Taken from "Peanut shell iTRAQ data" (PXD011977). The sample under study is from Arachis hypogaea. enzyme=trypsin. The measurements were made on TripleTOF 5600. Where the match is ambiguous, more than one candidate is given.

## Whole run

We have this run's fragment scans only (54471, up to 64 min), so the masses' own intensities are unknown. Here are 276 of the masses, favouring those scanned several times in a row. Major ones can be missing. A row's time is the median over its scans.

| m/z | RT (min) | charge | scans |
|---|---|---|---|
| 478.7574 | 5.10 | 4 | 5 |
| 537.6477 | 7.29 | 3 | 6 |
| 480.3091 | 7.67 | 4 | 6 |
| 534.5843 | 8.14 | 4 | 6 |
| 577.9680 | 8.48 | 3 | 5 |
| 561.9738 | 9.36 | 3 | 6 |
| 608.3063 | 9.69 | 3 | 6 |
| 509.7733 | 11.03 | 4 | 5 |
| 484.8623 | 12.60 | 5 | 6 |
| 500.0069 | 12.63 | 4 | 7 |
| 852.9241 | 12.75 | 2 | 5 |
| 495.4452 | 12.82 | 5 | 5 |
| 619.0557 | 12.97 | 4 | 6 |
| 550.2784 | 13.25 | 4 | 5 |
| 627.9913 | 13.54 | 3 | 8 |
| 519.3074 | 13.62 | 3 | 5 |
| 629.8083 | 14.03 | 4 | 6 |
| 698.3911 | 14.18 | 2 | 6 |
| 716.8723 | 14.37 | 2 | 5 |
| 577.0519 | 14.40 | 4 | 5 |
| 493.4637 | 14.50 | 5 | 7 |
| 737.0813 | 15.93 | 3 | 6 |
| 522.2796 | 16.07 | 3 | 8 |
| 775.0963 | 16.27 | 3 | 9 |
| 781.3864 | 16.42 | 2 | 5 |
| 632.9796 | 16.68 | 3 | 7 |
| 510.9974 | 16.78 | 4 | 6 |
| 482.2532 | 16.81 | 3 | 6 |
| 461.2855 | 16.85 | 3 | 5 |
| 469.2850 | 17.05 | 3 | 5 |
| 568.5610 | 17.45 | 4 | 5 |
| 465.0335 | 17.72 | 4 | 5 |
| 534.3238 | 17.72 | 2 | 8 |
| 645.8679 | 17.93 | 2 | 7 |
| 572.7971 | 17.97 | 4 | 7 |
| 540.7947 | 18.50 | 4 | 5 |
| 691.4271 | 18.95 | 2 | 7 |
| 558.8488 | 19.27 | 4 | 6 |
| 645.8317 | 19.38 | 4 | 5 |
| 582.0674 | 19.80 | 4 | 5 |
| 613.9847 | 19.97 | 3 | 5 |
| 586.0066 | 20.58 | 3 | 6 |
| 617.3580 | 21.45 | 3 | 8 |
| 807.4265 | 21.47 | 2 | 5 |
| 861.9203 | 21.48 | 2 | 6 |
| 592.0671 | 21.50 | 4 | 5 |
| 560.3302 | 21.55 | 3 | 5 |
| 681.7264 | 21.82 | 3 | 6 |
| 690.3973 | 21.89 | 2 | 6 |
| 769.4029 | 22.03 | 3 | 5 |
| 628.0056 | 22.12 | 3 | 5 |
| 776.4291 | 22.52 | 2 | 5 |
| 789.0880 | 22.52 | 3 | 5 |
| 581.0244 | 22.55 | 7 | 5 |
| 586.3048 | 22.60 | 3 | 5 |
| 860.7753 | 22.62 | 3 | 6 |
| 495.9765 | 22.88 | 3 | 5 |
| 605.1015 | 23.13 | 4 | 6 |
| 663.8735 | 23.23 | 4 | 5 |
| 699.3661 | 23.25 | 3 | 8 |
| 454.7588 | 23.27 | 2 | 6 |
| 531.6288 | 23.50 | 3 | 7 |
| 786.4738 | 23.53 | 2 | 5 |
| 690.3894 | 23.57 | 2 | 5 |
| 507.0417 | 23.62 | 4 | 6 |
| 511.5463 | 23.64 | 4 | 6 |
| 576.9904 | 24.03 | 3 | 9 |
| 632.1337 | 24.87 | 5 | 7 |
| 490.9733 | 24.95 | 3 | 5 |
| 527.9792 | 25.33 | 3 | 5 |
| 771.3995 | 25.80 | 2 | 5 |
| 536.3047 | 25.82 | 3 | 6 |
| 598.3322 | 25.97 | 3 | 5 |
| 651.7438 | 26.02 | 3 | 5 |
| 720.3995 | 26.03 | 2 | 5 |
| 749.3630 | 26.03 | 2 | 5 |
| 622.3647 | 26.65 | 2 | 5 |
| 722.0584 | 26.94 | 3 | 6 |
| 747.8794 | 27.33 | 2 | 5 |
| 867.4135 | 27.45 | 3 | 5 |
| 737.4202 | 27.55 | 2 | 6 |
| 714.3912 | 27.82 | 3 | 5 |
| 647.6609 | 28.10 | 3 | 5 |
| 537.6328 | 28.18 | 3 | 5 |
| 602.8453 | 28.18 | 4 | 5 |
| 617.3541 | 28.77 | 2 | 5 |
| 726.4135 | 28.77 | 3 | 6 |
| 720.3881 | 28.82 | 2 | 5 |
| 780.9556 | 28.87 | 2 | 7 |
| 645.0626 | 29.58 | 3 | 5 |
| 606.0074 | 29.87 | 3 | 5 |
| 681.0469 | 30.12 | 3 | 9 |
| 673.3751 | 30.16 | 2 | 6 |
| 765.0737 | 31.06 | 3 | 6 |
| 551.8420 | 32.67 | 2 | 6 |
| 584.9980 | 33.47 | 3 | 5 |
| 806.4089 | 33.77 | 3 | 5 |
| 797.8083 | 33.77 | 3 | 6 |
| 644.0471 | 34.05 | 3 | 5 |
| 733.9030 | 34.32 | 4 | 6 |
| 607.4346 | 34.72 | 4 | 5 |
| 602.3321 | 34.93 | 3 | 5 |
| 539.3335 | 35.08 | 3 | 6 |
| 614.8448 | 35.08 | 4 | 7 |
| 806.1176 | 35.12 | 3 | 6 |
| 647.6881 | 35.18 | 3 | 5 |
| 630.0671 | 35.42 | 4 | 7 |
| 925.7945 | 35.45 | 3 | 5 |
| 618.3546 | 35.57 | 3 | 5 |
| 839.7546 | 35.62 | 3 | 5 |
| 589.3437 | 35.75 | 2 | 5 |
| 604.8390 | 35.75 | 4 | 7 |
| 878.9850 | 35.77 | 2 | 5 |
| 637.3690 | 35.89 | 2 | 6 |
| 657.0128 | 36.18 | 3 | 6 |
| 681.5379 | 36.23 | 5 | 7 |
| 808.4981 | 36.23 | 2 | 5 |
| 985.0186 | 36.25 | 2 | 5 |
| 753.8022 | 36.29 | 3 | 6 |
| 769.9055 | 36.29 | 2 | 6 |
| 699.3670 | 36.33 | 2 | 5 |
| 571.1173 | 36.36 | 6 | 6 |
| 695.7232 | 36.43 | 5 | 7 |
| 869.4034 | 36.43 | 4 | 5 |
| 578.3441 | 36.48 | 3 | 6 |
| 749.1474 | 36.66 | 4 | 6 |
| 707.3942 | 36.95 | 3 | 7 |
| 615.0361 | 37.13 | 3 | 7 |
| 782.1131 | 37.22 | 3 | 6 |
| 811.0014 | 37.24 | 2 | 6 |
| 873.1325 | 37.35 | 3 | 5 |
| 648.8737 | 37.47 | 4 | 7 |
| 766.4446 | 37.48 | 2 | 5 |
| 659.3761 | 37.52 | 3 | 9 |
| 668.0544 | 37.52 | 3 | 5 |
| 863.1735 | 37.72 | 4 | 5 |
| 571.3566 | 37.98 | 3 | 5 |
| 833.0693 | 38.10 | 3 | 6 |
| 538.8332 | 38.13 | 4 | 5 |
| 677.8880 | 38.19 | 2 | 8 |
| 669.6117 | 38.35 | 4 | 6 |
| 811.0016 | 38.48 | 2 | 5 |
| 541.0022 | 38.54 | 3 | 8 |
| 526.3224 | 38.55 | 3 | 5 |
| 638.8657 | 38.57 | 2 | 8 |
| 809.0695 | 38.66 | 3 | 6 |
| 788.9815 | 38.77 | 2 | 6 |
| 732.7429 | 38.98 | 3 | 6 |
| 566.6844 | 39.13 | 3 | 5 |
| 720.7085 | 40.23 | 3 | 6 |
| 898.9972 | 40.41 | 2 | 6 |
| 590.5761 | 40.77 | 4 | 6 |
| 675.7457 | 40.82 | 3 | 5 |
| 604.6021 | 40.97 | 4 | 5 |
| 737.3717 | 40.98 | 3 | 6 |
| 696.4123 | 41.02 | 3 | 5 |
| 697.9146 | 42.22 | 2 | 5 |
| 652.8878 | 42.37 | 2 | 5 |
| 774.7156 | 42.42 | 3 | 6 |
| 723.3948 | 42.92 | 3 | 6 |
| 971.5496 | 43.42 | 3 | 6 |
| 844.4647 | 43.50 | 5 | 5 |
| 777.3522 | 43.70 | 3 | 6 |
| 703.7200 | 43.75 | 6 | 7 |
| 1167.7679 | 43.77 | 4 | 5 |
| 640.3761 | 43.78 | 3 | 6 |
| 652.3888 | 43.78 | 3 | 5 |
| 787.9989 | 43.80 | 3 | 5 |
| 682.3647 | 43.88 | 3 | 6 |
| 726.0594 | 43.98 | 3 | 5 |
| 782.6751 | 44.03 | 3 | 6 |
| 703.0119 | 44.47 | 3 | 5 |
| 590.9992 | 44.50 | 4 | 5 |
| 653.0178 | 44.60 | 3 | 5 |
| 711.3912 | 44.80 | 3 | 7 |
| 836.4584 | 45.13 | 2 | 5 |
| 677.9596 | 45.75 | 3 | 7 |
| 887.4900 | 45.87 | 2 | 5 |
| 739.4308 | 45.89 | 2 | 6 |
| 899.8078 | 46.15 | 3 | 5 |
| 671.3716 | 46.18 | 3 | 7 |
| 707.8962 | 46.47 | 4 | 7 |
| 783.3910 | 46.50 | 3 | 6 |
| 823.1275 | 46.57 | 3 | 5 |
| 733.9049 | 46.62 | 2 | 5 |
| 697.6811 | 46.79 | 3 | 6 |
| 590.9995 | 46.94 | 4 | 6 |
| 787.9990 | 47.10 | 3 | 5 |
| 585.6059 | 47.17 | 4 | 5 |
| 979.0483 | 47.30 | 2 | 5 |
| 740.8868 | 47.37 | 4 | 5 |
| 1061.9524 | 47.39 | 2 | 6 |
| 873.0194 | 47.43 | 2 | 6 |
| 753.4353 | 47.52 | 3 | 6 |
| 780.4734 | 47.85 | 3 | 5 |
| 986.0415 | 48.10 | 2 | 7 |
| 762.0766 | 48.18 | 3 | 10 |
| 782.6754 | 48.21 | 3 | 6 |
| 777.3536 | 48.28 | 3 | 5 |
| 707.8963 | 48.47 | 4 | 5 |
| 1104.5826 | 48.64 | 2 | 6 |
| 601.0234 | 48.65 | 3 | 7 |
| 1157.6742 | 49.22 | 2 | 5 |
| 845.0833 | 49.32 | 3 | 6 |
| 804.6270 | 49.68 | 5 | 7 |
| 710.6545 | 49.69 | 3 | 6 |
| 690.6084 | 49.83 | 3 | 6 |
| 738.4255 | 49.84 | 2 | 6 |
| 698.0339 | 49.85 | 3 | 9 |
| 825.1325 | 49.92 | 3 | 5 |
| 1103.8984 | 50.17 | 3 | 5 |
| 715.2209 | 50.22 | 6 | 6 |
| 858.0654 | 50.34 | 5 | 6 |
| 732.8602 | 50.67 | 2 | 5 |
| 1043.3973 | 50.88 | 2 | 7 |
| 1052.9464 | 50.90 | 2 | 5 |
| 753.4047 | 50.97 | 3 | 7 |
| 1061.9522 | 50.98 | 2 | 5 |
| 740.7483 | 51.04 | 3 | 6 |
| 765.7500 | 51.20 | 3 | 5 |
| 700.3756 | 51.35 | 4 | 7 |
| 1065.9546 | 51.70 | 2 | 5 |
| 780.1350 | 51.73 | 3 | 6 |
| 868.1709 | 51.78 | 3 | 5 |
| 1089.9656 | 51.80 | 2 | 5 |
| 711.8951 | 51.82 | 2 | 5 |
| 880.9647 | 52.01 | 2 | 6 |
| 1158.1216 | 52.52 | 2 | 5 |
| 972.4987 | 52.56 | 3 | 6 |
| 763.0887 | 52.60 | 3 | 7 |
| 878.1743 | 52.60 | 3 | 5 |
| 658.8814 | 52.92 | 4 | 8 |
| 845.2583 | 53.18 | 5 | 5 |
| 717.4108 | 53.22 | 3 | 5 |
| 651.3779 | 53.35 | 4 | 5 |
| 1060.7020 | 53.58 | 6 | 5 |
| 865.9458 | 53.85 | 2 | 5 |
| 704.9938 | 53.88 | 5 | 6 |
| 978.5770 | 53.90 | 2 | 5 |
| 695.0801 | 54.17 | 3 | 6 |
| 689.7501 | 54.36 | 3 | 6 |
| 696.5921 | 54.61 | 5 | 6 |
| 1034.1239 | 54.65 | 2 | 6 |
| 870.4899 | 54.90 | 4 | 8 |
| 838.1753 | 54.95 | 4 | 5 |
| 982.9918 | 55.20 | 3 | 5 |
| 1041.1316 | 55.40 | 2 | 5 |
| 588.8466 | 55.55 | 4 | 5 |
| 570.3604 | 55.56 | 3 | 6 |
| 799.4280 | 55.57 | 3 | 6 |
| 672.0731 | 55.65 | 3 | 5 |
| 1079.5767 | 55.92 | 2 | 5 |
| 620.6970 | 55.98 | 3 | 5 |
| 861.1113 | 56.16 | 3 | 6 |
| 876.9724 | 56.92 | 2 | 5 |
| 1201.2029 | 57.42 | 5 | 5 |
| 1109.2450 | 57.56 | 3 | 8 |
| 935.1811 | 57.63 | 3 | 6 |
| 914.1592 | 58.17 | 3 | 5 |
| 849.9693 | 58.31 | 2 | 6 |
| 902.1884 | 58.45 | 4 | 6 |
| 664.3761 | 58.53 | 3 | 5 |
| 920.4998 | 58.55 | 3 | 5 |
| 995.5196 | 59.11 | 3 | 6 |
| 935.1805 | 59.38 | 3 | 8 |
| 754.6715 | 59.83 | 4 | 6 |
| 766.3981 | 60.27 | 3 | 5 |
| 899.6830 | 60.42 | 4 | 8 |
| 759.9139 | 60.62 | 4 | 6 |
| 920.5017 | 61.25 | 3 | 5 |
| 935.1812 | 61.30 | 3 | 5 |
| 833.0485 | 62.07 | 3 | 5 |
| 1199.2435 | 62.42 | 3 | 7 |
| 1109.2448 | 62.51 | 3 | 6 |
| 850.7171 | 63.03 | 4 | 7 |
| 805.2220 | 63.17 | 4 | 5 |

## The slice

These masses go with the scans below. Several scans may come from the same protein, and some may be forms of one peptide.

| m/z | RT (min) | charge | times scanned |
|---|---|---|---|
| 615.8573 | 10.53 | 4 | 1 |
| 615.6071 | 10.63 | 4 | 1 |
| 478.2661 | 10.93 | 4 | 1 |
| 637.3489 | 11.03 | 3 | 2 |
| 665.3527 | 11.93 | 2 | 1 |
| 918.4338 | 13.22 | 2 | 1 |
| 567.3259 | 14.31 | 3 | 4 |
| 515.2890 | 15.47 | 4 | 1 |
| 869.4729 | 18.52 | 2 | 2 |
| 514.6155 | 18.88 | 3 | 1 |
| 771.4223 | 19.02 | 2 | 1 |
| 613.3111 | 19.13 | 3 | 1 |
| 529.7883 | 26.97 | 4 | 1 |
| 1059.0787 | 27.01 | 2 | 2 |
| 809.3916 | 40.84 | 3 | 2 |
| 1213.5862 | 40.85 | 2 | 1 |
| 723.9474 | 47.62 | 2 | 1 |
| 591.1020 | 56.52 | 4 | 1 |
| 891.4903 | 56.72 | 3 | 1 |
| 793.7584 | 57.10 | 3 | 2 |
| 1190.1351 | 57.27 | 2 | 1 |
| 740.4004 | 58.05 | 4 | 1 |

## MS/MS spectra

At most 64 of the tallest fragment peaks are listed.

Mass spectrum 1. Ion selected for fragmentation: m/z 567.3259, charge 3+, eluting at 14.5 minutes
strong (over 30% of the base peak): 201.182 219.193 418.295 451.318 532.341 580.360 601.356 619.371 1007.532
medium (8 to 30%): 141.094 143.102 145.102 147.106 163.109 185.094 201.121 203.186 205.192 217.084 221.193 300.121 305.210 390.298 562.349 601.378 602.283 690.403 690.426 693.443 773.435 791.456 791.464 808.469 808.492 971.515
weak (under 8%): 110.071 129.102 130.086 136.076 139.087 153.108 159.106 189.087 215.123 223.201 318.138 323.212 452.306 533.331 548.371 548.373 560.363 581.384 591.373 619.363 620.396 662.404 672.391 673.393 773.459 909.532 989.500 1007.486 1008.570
Assignment: (itraq8)-LNSATTDLEK(itraq8)
Certainty: 0.99
Annotated peaks: 451.32 is y1; 580.36 is y2; 418.30 is b1; 601.36 is b3-18; 619.37 is b3; 1007.53 is b7; 532.34 is b2; 690.40 is b4; 693.44 is y3; 305.21 is cleaved tag; 562.35 is y2-18; 808.47 is y4; 773.44 is b5-18; 791.46 is b5; 217.08 is internal-TD; 390.30 is a1; 672.39 is b4-18; 591.37 is a3; 189.09 is internal-TD-28

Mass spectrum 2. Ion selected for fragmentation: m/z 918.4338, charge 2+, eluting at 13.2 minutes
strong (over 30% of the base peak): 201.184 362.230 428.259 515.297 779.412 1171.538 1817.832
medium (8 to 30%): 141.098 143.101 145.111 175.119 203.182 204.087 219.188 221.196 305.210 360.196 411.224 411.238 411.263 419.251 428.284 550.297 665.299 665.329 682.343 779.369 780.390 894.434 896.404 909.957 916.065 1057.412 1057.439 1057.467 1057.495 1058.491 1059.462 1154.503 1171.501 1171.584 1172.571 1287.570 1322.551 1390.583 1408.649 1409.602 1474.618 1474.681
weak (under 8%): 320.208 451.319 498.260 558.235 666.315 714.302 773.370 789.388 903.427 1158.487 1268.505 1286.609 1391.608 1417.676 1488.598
Assignment: (itraq8)-GGMDNYDTYSPGVR
Certainty: 0.99
Annotated peaks: 779.41 is y7; 428.26 is y4; 362.23 is b1; 515.30 is y5; 1171.54 is y10; 175.12 is y1; 665.33 is b4; 1057.47 is b7; 419.25 is b2; 550.30 is b3; 411.24 is y4-17; 779.37 is b5; 894.43 is y8; 1474.62 is y13; 1057.50 is y9; 1154.50 is y10-17; 1390.58 is b10-18; 1488.60 is b11-17; 1158.49 is b8; 498.26 is y5-17

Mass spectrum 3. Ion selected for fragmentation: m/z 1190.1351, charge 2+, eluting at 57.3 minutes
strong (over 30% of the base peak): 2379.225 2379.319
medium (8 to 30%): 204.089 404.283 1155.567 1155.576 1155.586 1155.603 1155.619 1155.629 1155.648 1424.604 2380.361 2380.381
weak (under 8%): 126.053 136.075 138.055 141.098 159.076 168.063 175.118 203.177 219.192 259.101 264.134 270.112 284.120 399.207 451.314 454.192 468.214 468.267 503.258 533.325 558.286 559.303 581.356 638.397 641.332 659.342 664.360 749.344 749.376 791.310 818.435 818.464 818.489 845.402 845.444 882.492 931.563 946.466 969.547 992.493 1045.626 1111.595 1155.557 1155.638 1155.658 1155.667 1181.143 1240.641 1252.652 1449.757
Assignment: (itraq8)-VELGDILLMVGGEPQSFDR
Certainty: 0.70
Also possible: (itraq8)-VSTTC(cam)GGVGRDLHATLFQR (0.10); other (0.20)
More than one sequence is compatible with the scan.
Annotated peaks (best match): 404.28 is b1; 533.33 is b2; 749.34 is y6; 175.12 is y1; 1181.14 is parent-18^2+; 818.46 is b5

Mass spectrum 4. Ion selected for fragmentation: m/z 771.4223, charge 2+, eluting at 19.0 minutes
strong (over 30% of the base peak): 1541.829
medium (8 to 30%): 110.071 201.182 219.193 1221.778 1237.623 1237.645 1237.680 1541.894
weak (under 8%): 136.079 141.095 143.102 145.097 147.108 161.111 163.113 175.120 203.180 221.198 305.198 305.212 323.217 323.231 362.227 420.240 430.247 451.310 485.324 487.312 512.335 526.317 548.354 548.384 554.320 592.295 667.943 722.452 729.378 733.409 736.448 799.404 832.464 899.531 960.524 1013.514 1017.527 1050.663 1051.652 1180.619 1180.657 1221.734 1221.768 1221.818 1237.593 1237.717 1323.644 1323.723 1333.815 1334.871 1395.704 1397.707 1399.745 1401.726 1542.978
Assignment: (itraq8)-GGYFIGNVSPAR
Certainty: 0.90
Annotated peaks: 729.38 is b4; 175.12 is y1; 960.52 is y9; 1180.62 is y11; 305.21 is cleaved tag; 554.32 is a3; 430.25 is y4; 362.23 is b1

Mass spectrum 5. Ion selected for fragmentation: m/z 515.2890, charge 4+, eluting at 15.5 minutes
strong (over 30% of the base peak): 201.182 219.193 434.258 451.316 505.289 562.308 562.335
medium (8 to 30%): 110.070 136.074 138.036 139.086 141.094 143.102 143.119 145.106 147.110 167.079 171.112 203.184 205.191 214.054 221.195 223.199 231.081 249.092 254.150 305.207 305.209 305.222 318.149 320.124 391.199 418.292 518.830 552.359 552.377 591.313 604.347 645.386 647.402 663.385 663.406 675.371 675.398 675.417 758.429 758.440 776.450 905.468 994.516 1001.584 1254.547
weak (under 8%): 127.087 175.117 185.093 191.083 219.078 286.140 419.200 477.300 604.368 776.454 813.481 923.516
Assignment: (itraq8)-EAGITM(ox)AVVADQTK(itraq8)
Certainty: 0.99
Annotated peaks: 562.31 is b3; 451.32 is y1; 434.26 is b1; 505.29 is b2; 675.40 is b4; 305.21 is cleaved tag; 758.44 is b5-18; 552.36 is y2; 905.47 is b6-18; 776.45 is b5; 320.12 is internal-TM(ox)A; 994.52 is b7; 318.15 is internal-M(ox)AV; 647.40 is a4; 663.41 is y3-17; 286.14 is internal-VAD; 477.30 is a2

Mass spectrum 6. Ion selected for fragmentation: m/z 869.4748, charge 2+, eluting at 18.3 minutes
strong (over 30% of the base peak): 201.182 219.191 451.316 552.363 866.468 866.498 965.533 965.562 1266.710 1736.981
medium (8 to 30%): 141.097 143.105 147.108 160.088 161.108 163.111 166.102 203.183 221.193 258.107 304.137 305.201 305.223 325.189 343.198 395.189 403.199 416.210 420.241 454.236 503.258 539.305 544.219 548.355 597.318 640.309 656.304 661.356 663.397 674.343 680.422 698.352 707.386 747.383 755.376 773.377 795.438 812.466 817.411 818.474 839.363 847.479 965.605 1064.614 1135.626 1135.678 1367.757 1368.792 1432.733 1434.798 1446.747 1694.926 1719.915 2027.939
Assignment: EAGITMAVVADQTK(itraq8)
Certainty: 0.99
Annotated peaks: 451.32 is y1; 866.50 is y5; 552.36 is y2; 965.56 is y6; 1266.71 is y9; 1064.61 is y7; 656.30 is b7-18; 1367.76 is y10; 680.42 is y3; 1135.68 is y8; 795.44 is y4; 755.38 is b8-18; 343.20 is internal-AGIT; 454.24 is b5-18; 663.40 is y3-17; 773.38 is b8; 403.20 is internal-GITM; 258.11 is b3

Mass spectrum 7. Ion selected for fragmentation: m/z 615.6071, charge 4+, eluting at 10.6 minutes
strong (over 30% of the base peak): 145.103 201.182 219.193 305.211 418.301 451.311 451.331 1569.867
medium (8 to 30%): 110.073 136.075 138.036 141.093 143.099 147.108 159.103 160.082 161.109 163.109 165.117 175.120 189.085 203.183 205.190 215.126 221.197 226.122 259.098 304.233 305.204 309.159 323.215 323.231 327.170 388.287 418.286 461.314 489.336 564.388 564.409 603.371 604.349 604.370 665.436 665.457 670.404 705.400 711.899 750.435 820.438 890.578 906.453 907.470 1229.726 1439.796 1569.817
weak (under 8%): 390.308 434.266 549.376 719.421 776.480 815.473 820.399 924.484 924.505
Assignment: (itraq8)-LADTDSK(itraq8)TEPQTIK(itraq8)
Certainty: 0.99
Annotated peaks: 451.31 is y1; 418.30 is b1; 1569.87 is b9; 665.46 is y3; 564.41 is y2; 489.34 is b2; 604.37 is b3; 820.44 is b5; 309.16 is internal-PQT-18; 327.17 is internal-PQT; 705.40 is b4; 670.40 is b7^2+; 750.44 is internal-SK(itraq8)TE; 890.58 is y5; 907.47 is b6; 711.90 is b8-18^2+; 390.31 is a1; 776.48 is y4-17

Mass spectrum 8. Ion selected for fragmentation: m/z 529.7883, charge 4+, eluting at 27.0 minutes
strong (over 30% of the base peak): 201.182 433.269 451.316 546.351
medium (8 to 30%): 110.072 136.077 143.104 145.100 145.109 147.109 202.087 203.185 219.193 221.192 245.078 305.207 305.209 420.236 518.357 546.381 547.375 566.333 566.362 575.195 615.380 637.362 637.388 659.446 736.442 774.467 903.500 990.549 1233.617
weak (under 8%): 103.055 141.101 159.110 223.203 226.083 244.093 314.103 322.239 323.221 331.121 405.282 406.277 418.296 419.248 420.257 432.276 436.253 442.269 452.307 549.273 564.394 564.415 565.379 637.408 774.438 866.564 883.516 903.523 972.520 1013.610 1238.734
Assignment: (itraq8)-QLLN(deam)ESNEFVADK(itraq8)
Certainty: 0.98
Annotated peaks: 433.27 is b1; 451.32 is y1; 546.35 is b2; 637.39 is y3; 518.36 is a2; 659.45 is b3; 774.47 is b4; 736.44 is y4; 245.08 is internal-N(deam)E; 1233.62 is b8; 903.50 is b5; 990.55 is b6; 405.28 is a1; 331.12 is internal-ESN; 226.08 is internal-NE-18; 244.09 is internal-NE; 883.52 is y5; 442.27 is y5^2+; 972.52 is b6-18

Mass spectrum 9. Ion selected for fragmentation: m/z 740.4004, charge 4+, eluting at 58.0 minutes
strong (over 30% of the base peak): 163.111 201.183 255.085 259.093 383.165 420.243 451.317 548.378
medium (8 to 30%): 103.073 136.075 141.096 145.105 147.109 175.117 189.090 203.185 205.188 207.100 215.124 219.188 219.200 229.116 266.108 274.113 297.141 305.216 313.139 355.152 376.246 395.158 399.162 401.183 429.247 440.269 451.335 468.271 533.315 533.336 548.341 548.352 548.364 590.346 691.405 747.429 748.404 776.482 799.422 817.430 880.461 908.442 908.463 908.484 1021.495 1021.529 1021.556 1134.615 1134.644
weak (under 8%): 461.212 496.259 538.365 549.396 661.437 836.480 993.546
Assignment: (itraq8)-DIGTGC(cam)LLFGSMIDDIGIDLPK(itraq8)
Certainty: 0.99
Annotated peaks: 451.32 is y1; 420.24 is b1; 533.32 is b2; 1021.53 is b7; 590.35 is b3; 908.44 is b6; 691.41 is b4; 548.36 is y2; 776.48 is y4; 1134.62 is b8; 748.40 is b5

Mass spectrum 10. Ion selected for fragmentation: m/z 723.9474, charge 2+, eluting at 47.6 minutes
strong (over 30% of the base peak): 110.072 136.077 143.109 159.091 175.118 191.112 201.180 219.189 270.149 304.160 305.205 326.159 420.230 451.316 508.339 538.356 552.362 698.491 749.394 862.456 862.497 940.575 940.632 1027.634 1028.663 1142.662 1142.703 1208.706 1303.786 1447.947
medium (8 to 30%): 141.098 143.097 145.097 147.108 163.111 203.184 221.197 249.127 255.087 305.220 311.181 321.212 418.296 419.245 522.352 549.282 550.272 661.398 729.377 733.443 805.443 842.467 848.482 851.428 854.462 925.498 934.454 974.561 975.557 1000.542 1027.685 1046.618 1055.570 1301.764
Assignment: (itraq8)-DSLEIIALLR
Certainty: 0.90
Annotated peaks: 175.12 is y1; 749.39 is b4; 1027.63 is y9; 940.63 is y8; 862.50 is b5; 698.49 is y6; 975.56 is b6; 1046.62 is b7

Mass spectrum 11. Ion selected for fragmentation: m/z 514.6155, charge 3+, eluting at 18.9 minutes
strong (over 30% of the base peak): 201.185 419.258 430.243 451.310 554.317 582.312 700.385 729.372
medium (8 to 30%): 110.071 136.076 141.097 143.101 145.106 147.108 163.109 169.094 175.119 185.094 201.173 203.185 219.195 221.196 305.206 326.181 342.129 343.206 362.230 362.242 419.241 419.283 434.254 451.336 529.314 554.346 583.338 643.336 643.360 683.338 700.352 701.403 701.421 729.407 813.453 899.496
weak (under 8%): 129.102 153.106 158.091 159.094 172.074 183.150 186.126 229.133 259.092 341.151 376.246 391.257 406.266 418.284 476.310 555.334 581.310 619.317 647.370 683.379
The same neutral mass as scan 4, in a different charge state and at about the same time. Recurring here: that scan's b1, y1 and y4.
Assignment: (itraq8)-GGYFIGNVSPAR
Certainty: 0.99
Annotated peaks: 700.39 is y7; 582.31 is b3; 430.24 is y4; 419.26 is b2; 554.32 is a3; 136.08 is immonium Y; 326.18 is y3-17; 175.12 is y1; 343.21 is y3; 643.36 is y6; 683.34 is y7-17; 813.45 is y8; 899.50 is b6; 529.31 is y5; 362.23 is b1; 185.09 is internal-SP; 172.07 is internal-GN; 158.09 is y1-17; 391.26 is a2; 229.13 is y2-17

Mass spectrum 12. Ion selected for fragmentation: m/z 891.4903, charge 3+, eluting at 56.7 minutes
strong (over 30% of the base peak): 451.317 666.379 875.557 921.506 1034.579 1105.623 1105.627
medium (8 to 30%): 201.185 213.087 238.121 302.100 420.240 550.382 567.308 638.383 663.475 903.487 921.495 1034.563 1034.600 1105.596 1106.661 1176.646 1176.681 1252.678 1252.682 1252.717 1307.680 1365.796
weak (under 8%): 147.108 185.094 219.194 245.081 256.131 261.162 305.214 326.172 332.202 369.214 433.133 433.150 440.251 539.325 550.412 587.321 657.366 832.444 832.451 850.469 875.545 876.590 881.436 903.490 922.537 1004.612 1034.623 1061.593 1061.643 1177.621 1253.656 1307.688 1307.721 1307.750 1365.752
Assignment: (itraq8)-DFVPSALAFLMN(deam)GEPDIVK(itraq8)
Certainty: 0.95
Annotated peaks: 666.38 is b3; 1105.62 is b8; 451.32 is y1; 1034.58 is b7; 567.31 is b2; 903.49 is b6-18; 550.38 is y2; 1176.65 is y8; 420.24 is b1; 663.48 is y3; 921.50 is b6; 1307.68 is y9; 638.38 is a3; 1252.68 is b9; 213.09 is internal-PD; 302.10 is internal-N(deam)GE; 875.55 is y5; 326.17 is internal-PDI; 587.32 is internal-PSALAF; 1365.75 is b10; 850.47 is b5; 305.21 is cleaved tag; 832.45 is b5-18; 261.16 is internal-FL; 256.13 is internal-PSA; 440.25 is internal-PSALA; 185.09 is internal-PS; 1004.61 is y6; 369.21 is internal-PSAL

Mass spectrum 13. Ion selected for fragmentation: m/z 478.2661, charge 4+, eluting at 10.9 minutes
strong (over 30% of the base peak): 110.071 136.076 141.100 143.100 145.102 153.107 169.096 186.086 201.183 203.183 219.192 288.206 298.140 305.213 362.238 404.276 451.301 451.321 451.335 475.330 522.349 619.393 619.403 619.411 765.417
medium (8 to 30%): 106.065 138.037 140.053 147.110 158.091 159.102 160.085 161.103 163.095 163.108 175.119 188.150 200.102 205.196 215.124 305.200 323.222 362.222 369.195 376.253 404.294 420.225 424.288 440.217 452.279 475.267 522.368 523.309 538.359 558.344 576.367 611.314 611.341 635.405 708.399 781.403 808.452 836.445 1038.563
Assignment: (itraq8)-VATPAQAQEVHADLR
Certainty: 0.90
Annotated peaks: 288.21 is y2; 110.07 is immonium H; 404.28 is b1; 305.21 is cleaved tag; 175.12 is y1; 420.23 is y7^2+; 576.37 is b3; 158.09 is y1-17; 558.34 is b3-18; 611.31 is y5

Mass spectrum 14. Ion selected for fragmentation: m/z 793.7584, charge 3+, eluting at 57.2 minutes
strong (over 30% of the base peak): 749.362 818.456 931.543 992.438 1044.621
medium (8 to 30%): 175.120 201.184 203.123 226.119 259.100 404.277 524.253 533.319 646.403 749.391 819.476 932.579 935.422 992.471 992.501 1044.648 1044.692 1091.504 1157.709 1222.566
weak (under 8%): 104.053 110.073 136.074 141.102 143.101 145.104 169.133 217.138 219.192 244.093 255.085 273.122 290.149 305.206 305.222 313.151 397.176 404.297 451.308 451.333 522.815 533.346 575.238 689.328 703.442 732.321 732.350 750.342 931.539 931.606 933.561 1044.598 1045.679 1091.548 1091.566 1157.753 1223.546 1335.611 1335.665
Assignment: (itraq8)-VELGDILLMVGGEPQSFDR
Certainty: 0.99
Annotated peaks: 818.46 is b5; 749.36 is y6; 992.44 is y9; 1044.62 is b7; 175.12 is y1; 404.28 is b1; 533.32 is b2; 1091.50 is y10; 226.12 is internal-PQ; 935.42 is y8; 1157.71 is b8; 1222.57 is y11; 646.40 is b3; 524.25 is y4; 104.05 is immonium M; 931.54 is b6; 703.44 is b4; 290.15 is y2; 273.12 is y2-17; 732.32 is y6-17; 313.15 is internal-PQS; 1335.61 is y12; 244.09 is internal-GGE

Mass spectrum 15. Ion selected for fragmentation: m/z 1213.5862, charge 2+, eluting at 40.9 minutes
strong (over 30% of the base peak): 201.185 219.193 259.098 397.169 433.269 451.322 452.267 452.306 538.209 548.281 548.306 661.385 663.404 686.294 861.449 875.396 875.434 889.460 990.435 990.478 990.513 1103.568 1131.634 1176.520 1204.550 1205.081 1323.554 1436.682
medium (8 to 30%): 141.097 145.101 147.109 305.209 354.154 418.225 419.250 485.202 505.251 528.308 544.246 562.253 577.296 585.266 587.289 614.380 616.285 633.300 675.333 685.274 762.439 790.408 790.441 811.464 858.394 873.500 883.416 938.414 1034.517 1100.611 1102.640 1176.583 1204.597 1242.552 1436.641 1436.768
Assignment: (itraq8)-QDIEAELFGEDQNQSWGR
Certainty: 0.99
Annotated peaks: 548.31 is b2; 1176.52 is y10; 875.40 is y7; 990.51 is b6; 861.45 is b5; 1205.08 is parent-17^2+; 990.44 is y8; 1103.57 is b7; 1323.55 is y11; 433.27 is b1; 661.39 is b3; 1204.60 is parent-18^2+; 305.21 is cleaved tag; 858.39 is y7-17; 1436.64 is y12; 418.23 is y3; 633.30 is y5; 505.25 is y4; 616.29 is y5-17

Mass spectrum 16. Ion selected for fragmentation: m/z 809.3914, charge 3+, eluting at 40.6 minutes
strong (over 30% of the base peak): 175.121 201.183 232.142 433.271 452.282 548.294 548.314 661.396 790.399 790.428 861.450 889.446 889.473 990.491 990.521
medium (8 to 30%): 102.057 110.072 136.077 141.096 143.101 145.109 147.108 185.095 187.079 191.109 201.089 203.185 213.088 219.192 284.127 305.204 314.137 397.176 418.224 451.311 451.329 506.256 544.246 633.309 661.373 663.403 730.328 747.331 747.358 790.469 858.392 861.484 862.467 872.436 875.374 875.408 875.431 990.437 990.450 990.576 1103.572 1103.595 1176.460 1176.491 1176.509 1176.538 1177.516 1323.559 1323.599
Same neutral mass as scan 15, at another charge and at about the same time. The peaks in common include scan 15's b5, b6, y3, y5, y7, y8, y10 and y11.
Assignment: (itraq8)-QDIEAELFGEDQNQSWGR
Certainty: 0.99
Annotated peaks: 548.29 is b2; 790.43 is b4; 990.49 is b6; 232.14 is y2; 861.45 is b5; 433.27 is b1; 175.12 is y1; 661.37 is b3; 1103.60 is b7; 418.22 is y3; 1323.56 is y11; 747.36 is y6; 633.31 is y5; 730.33 is y6-17; 875.41 is y7; 858.39 is y7-17; 990.44 is y8; 1176.51 is y10

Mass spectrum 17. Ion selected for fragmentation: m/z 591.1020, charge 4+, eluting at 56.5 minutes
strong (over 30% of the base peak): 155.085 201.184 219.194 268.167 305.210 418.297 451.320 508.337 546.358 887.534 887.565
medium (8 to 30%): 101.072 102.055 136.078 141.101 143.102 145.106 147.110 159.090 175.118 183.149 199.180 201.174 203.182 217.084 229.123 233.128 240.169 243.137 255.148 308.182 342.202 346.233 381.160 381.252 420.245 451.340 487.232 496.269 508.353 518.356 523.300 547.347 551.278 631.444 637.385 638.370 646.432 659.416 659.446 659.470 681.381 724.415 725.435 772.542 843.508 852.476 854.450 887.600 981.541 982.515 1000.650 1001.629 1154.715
Assignment: (itraq8)-IQLLDLPGIIEGASEGK(itraq8)
Certainty: 0.99
Annotated peaks: 546.36 is b2; 418.30 is b1; 508.34 is y2; 268.17 is internal-LPG; 887.57 is b5; 451.32 is y1; 724.42 is y4; 659.45 is b3; 342.20 is internal-LLD; 681.38 is y11^2+; 631.44 is a3; 852.48 is y6; 101.07 is immonium Q; 102.06 is immonium E; 518.36 is a2; 1154.72 is b8; 637.39 is y3; 1000.65 is b6; 381.25 is internal-LPGI

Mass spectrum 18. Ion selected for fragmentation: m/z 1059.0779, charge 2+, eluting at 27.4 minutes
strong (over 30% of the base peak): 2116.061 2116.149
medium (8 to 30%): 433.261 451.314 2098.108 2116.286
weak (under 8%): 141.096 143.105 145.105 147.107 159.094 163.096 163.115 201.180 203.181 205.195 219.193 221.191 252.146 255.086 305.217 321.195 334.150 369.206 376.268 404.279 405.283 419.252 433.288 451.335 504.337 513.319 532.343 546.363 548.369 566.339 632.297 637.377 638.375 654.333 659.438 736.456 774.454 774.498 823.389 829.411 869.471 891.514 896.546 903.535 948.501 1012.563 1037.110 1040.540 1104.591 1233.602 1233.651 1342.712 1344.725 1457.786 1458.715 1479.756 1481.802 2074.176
Assignment: (itraq8)-QLLN(deam)ESNEFVADK(itraq8) isolated at M+1
Certainty: 0.55
Also possible: other (0.45)
Annotated peaks: 451.31 is y1; 659.44 is b3; 774.45 is b4; 546.36 is b2; 638.38 is y3 isotope; 637.38 is y3; 566.34 is y2; 405.28 is a1; 736.46 is y4; 1012.56 is y6; 1104.59 is b7; 1479.76 is b10; 1233.60 is b8

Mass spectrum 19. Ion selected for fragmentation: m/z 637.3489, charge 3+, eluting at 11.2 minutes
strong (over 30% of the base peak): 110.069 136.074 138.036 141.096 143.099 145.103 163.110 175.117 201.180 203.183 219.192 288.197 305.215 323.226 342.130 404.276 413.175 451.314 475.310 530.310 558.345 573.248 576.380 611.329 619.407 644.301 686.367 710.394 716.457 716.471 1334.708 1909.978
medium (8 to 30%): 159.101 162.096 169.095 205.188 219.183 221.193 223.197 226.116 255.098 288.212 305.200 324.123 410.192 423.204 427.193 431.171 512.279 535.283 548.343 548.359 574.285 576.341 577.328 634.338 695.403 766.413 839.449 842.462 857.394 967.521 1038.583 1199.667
Same neutral mass as scan 13, in a different charge state and at about the same time. The peaks in common include that scan's b1, y1, y2 and y5.
Assignment: (itraq8)-VATPAQAQEVHADLR
Certainty: 0.99
Annotated peaks: 288.20 is y2; 404.28 is b1; 558.35 is b3-18; 710.39 is y6; 110.07 is immonium H; 175.12 is y1; 611.33 is y5; 475.31 is b2; 839.45 is y7; 548.36 is a3

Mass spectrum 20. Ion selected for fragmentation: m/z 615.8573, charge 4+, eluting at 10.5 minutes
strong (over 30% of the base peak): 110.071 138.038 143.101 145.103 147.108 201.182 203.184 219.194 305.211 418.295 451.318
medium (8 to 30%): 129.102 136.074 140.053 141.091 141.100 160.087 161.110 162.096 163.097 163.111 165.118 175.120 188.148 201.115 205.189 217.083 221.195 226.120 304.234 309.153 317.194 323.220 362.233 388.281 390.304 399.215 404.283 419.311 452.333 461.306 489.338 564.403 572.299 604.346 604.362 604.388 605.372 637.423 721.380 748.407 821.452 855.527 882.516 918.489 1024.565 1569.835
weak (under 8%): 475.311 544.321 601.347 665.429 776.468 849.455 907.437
Assignment: (itraq8)-LADTDSK(itraq8)TEPQTIK(itraq8) isolated at M+1
Certainty: 0.60
Also possible: (itraq8)-LADTDSK(itraq8)TEPQ(deam)TIK(itraq8) (0.05); other (0.35)
The 1 Da shift has two readings: isotope or deamidation.
Annotated peaks (best match): 451.32 is y1; 305.21 is cleaved tag; 418.30 is b1; 1569.84 is b9; 489.34 is b2; 604.36 is b3; 564.40 is y2; 390.30 is a1; 776.47 is y4-17

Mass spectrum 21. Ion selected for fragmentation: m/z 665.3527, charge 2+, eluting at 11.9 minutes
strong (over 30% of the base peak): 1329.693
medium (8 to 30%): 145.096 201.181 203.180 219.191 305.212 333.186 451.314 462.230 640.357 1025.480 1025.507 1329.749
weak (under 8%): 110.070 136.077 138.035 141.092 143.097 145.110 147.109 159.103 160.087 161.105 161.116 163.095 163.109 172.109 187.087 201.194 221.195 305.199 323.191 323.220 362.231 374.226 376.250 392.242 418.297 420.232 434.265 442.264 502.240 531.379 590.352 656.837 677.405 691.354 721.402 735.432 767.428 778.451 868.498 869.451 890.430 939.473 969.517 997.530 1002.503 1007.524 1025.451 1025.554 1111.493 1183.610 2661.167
Assignment: (itraq8)-SFTIDETRG
Certainty: 0.90
Annotated peaks: 1329.69 is parent; 462.23 is y4; 333.19 is y3; 640.36 is b3; 305.21 is cleaved tag; 392.24 is b1; 656.84 is parent-17^2+; 735.43 is b4-18

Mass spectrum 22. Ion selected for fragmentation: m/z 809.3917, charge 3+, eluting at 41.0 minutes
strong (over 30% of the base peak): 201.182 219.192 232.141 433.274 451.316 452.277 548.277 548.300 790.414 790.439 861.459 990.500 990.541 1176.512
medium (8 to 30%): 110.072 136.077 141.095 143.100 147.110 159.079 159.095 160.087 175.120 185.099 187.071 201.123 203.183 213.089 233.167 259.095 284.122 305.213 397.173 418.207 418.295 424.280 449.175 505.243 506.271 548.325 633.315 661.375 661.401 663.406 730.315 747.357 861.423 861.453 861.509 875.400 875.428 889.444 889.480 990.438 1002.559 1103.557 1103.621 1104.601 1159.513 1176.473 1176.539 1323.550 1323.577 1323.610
Same precursor as scan 16 and at about the same time. Recurring here: scan 16's y1, y2, y5, y6, y7, y8, y10 and y11.
Assignment: (itraq8)-QDIEAELFGEDQNQSWGR
Certainty: 0.99
Annotated peaks: 548.30 is b2; 990.50 is b6; 790.41 is b4; 232.14 is y2; 1176.51 is y10; 433.27 is b1; 861.46 is b5; 305.21 is cleaved tag; 505.24 is y4; 875.40 is y7; 175.12 is y1; 661.38 is b3; 633.32 is y5; 747.36 is y6; 730.32 is y6-17; 1323.58 is y11; 990.44 is y8

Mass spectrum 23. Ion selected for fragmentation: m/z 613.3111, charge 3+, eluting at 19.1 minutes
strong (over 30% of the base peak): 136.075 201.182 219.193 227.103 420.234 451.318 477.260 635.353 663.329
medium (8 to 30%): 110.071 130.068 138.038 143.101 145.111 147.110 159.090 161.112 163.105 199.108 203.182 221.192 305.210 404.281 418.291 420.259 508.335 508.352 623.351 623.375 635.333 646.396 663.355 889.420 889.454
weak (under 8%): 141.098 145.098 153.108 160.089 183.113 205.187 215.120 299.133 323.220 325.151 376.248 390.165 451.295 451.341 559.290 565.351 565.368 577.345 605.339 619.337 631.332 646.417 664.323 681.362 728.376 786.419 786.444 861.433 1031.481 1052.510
Assignment: (itraq8)-DGWPEYYDGK(itraq8)
Certainty: 0.99
Annotated peaks: 136.08 is immonium Y; 477.26 is b2; 451.32 is y1; 663.33 is b3; 420.23 is b1; 635.35 is a3; 508.34 is y2; 889.42 is b5; 305.21 is cleaved tag; 159.09 is immonium W; 623.38 is y3; 861.43 is a5; 390.17 is internal-PEY; 605.34 is y3-18; 1052.51 is b6; 786.42 is y4

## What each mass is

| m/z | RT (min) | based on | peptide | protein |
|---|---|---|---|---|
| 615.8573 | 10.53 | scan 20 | (itraq8)-LADTDSK(itraq8)TEPQTIK(itraq8) isolated at M+1 (uncertain) | Ras-related protein (A0A444XU67), if the peptide is right |
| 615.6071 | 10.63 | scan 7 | (itraq8)-LADTDSK(itraq8)TEPQTIK(itraq8) | Ras-related protein (A0A444XU67) |
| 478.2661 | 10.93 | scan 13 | (itraq8)-VATPAQAQEVHADLR | Triosephosphate isomerase (A0A445BVJ1) |
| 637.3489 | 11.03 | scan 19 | (itraq8)-VATPAQAQEVHADLR | Triosephosphate isomerase (A0A445BVJ1) |
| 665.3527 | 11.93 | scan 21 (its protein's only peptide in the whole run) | (itraq8)-SFTIDETRG | Uncharacterized protein (A0A444ZST8) (rests on one peptide) |
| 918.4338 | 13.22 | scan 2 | (itraq8)-GGMDNYDTYSPGVR | Alkaline/neutral invertase (A0A6B9VFP4) |
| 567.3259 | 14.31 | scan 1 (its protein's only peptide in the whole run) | (itraq8)-LNSATTDLEK(itraq8) | ATP synthase subunit delta', mitochondrial (A0A6B9V7J1) (rests on one peptide) |
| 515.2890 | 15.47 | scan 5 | (itraq8)-EAGITM(ox)AVVADQTK(itraq8) | Triosephosphate isomerase (A0A445BVJ1) |
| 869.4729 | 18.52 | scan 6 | EAGITMAVVADQTK(itraq8) | Triosephosphate isomerase (A0A445BVJ1) |
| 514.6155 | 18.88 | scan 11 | (itraq8)-GGYFIGNVSPAR | Alkaline/neutral invertase (A0A6B9VFP4) |
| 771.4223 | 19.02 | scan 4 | (itraq8)-GGYFIGNVSPAR | Alkaline/neutral invertase (A0A6B9VFP4) |
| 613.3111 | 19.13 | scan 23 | (itraq8)-DGWPEYYDGK(itraq8) | Alkaline/neutral invertase (A0A6B9VFP4) |
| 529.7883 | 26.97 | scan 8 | (itraq8)-QLLN(deam)ESNEFVADK(itraq8) | Triosephosphate isomerase (A0A445BVJ1) |
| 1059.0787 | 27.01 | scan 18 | (itraq8)-QLLN(deam)ESNEFVADK(itraq8) isolated at M+1 (uncertain) | Triosephosphate isomerase (A0A445BVJ1), if the peptide is right |
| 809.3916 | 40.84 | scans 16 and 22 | (itraq8)-QDIEAELFGEDQNQSWGR | MI domain-containing protein (A0A445EN38) |
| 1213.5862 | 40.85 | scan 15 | (itraq8)-QDIEAELFGEDQNQSWGR | MI domain-containing protein (A0A445EN38) |
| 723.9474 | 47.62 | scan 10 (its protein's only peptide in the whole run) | (itraq8)-DSLEIIALLR | Trafficking protein particle complex subunit 11 domain-containing protein (A0A445EU04) (rests on one peptide) |
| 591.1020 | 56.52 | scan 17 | (itraq8)-IQLLDLPGIIEGASEGK(itraq8) | Developmentally-regulated G-protein (A0A444XHH6) |
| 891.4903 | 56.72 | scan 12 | (itraq8)-DFVPSALAFLMN(deam)GEPDIVK(itraq8) | Alkaline/neutral invertase (A0A6B9VFP4) |
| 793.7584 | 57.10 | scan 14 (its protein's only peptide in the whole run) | (itraq8)-VELGDILLMVGGEPQSFDR | Arginine biosynthesis bifunctional protein ArgJ, chloroplastic (A0A445EE38) (rests on one peptide) |
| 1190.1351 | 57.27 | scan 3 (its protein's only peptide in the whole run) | (itraq8)-VELGDILLMVGGEPQSFDR (uncertain) | Arginine biosynthesis bifunctional protein ArgJ, chloroplastic (A0A445EE38), if the peptide is right (rests on one peptide) |
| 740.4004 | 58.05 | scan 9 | (itraq8)-DIGTGC(cam)LLFGSMIDDIGIDLPK(itraq8) | MI domain-containing protein (A0A445EN38) |

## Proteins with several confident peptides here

- Scans 2, 4, 11, 12 and 23: 4 peptides of Alkaline/neutral invertase (DS421_19g666290, A0A6B9VFP4). These scans cover residues 56-69, 131-149, 368-379 and 490-499 of its 555 residues.
- Scans 5, 6, 8, 13 and 19: 3 peptides of Triosephosphate isomerase (Ahy_A08g039181, A0A445BVJ1). These scans cover residues 101-113, 136-149 and 176-190 of its 253 residues. Scan 18 may belong here too.
- Scans 9, 15, 16 and 22: 2 peptides of MI domain-containing protein (Ahy_A01g001384, A0A445EN38). These scans cover residues 104-121 and 709-730 of its 801 residues.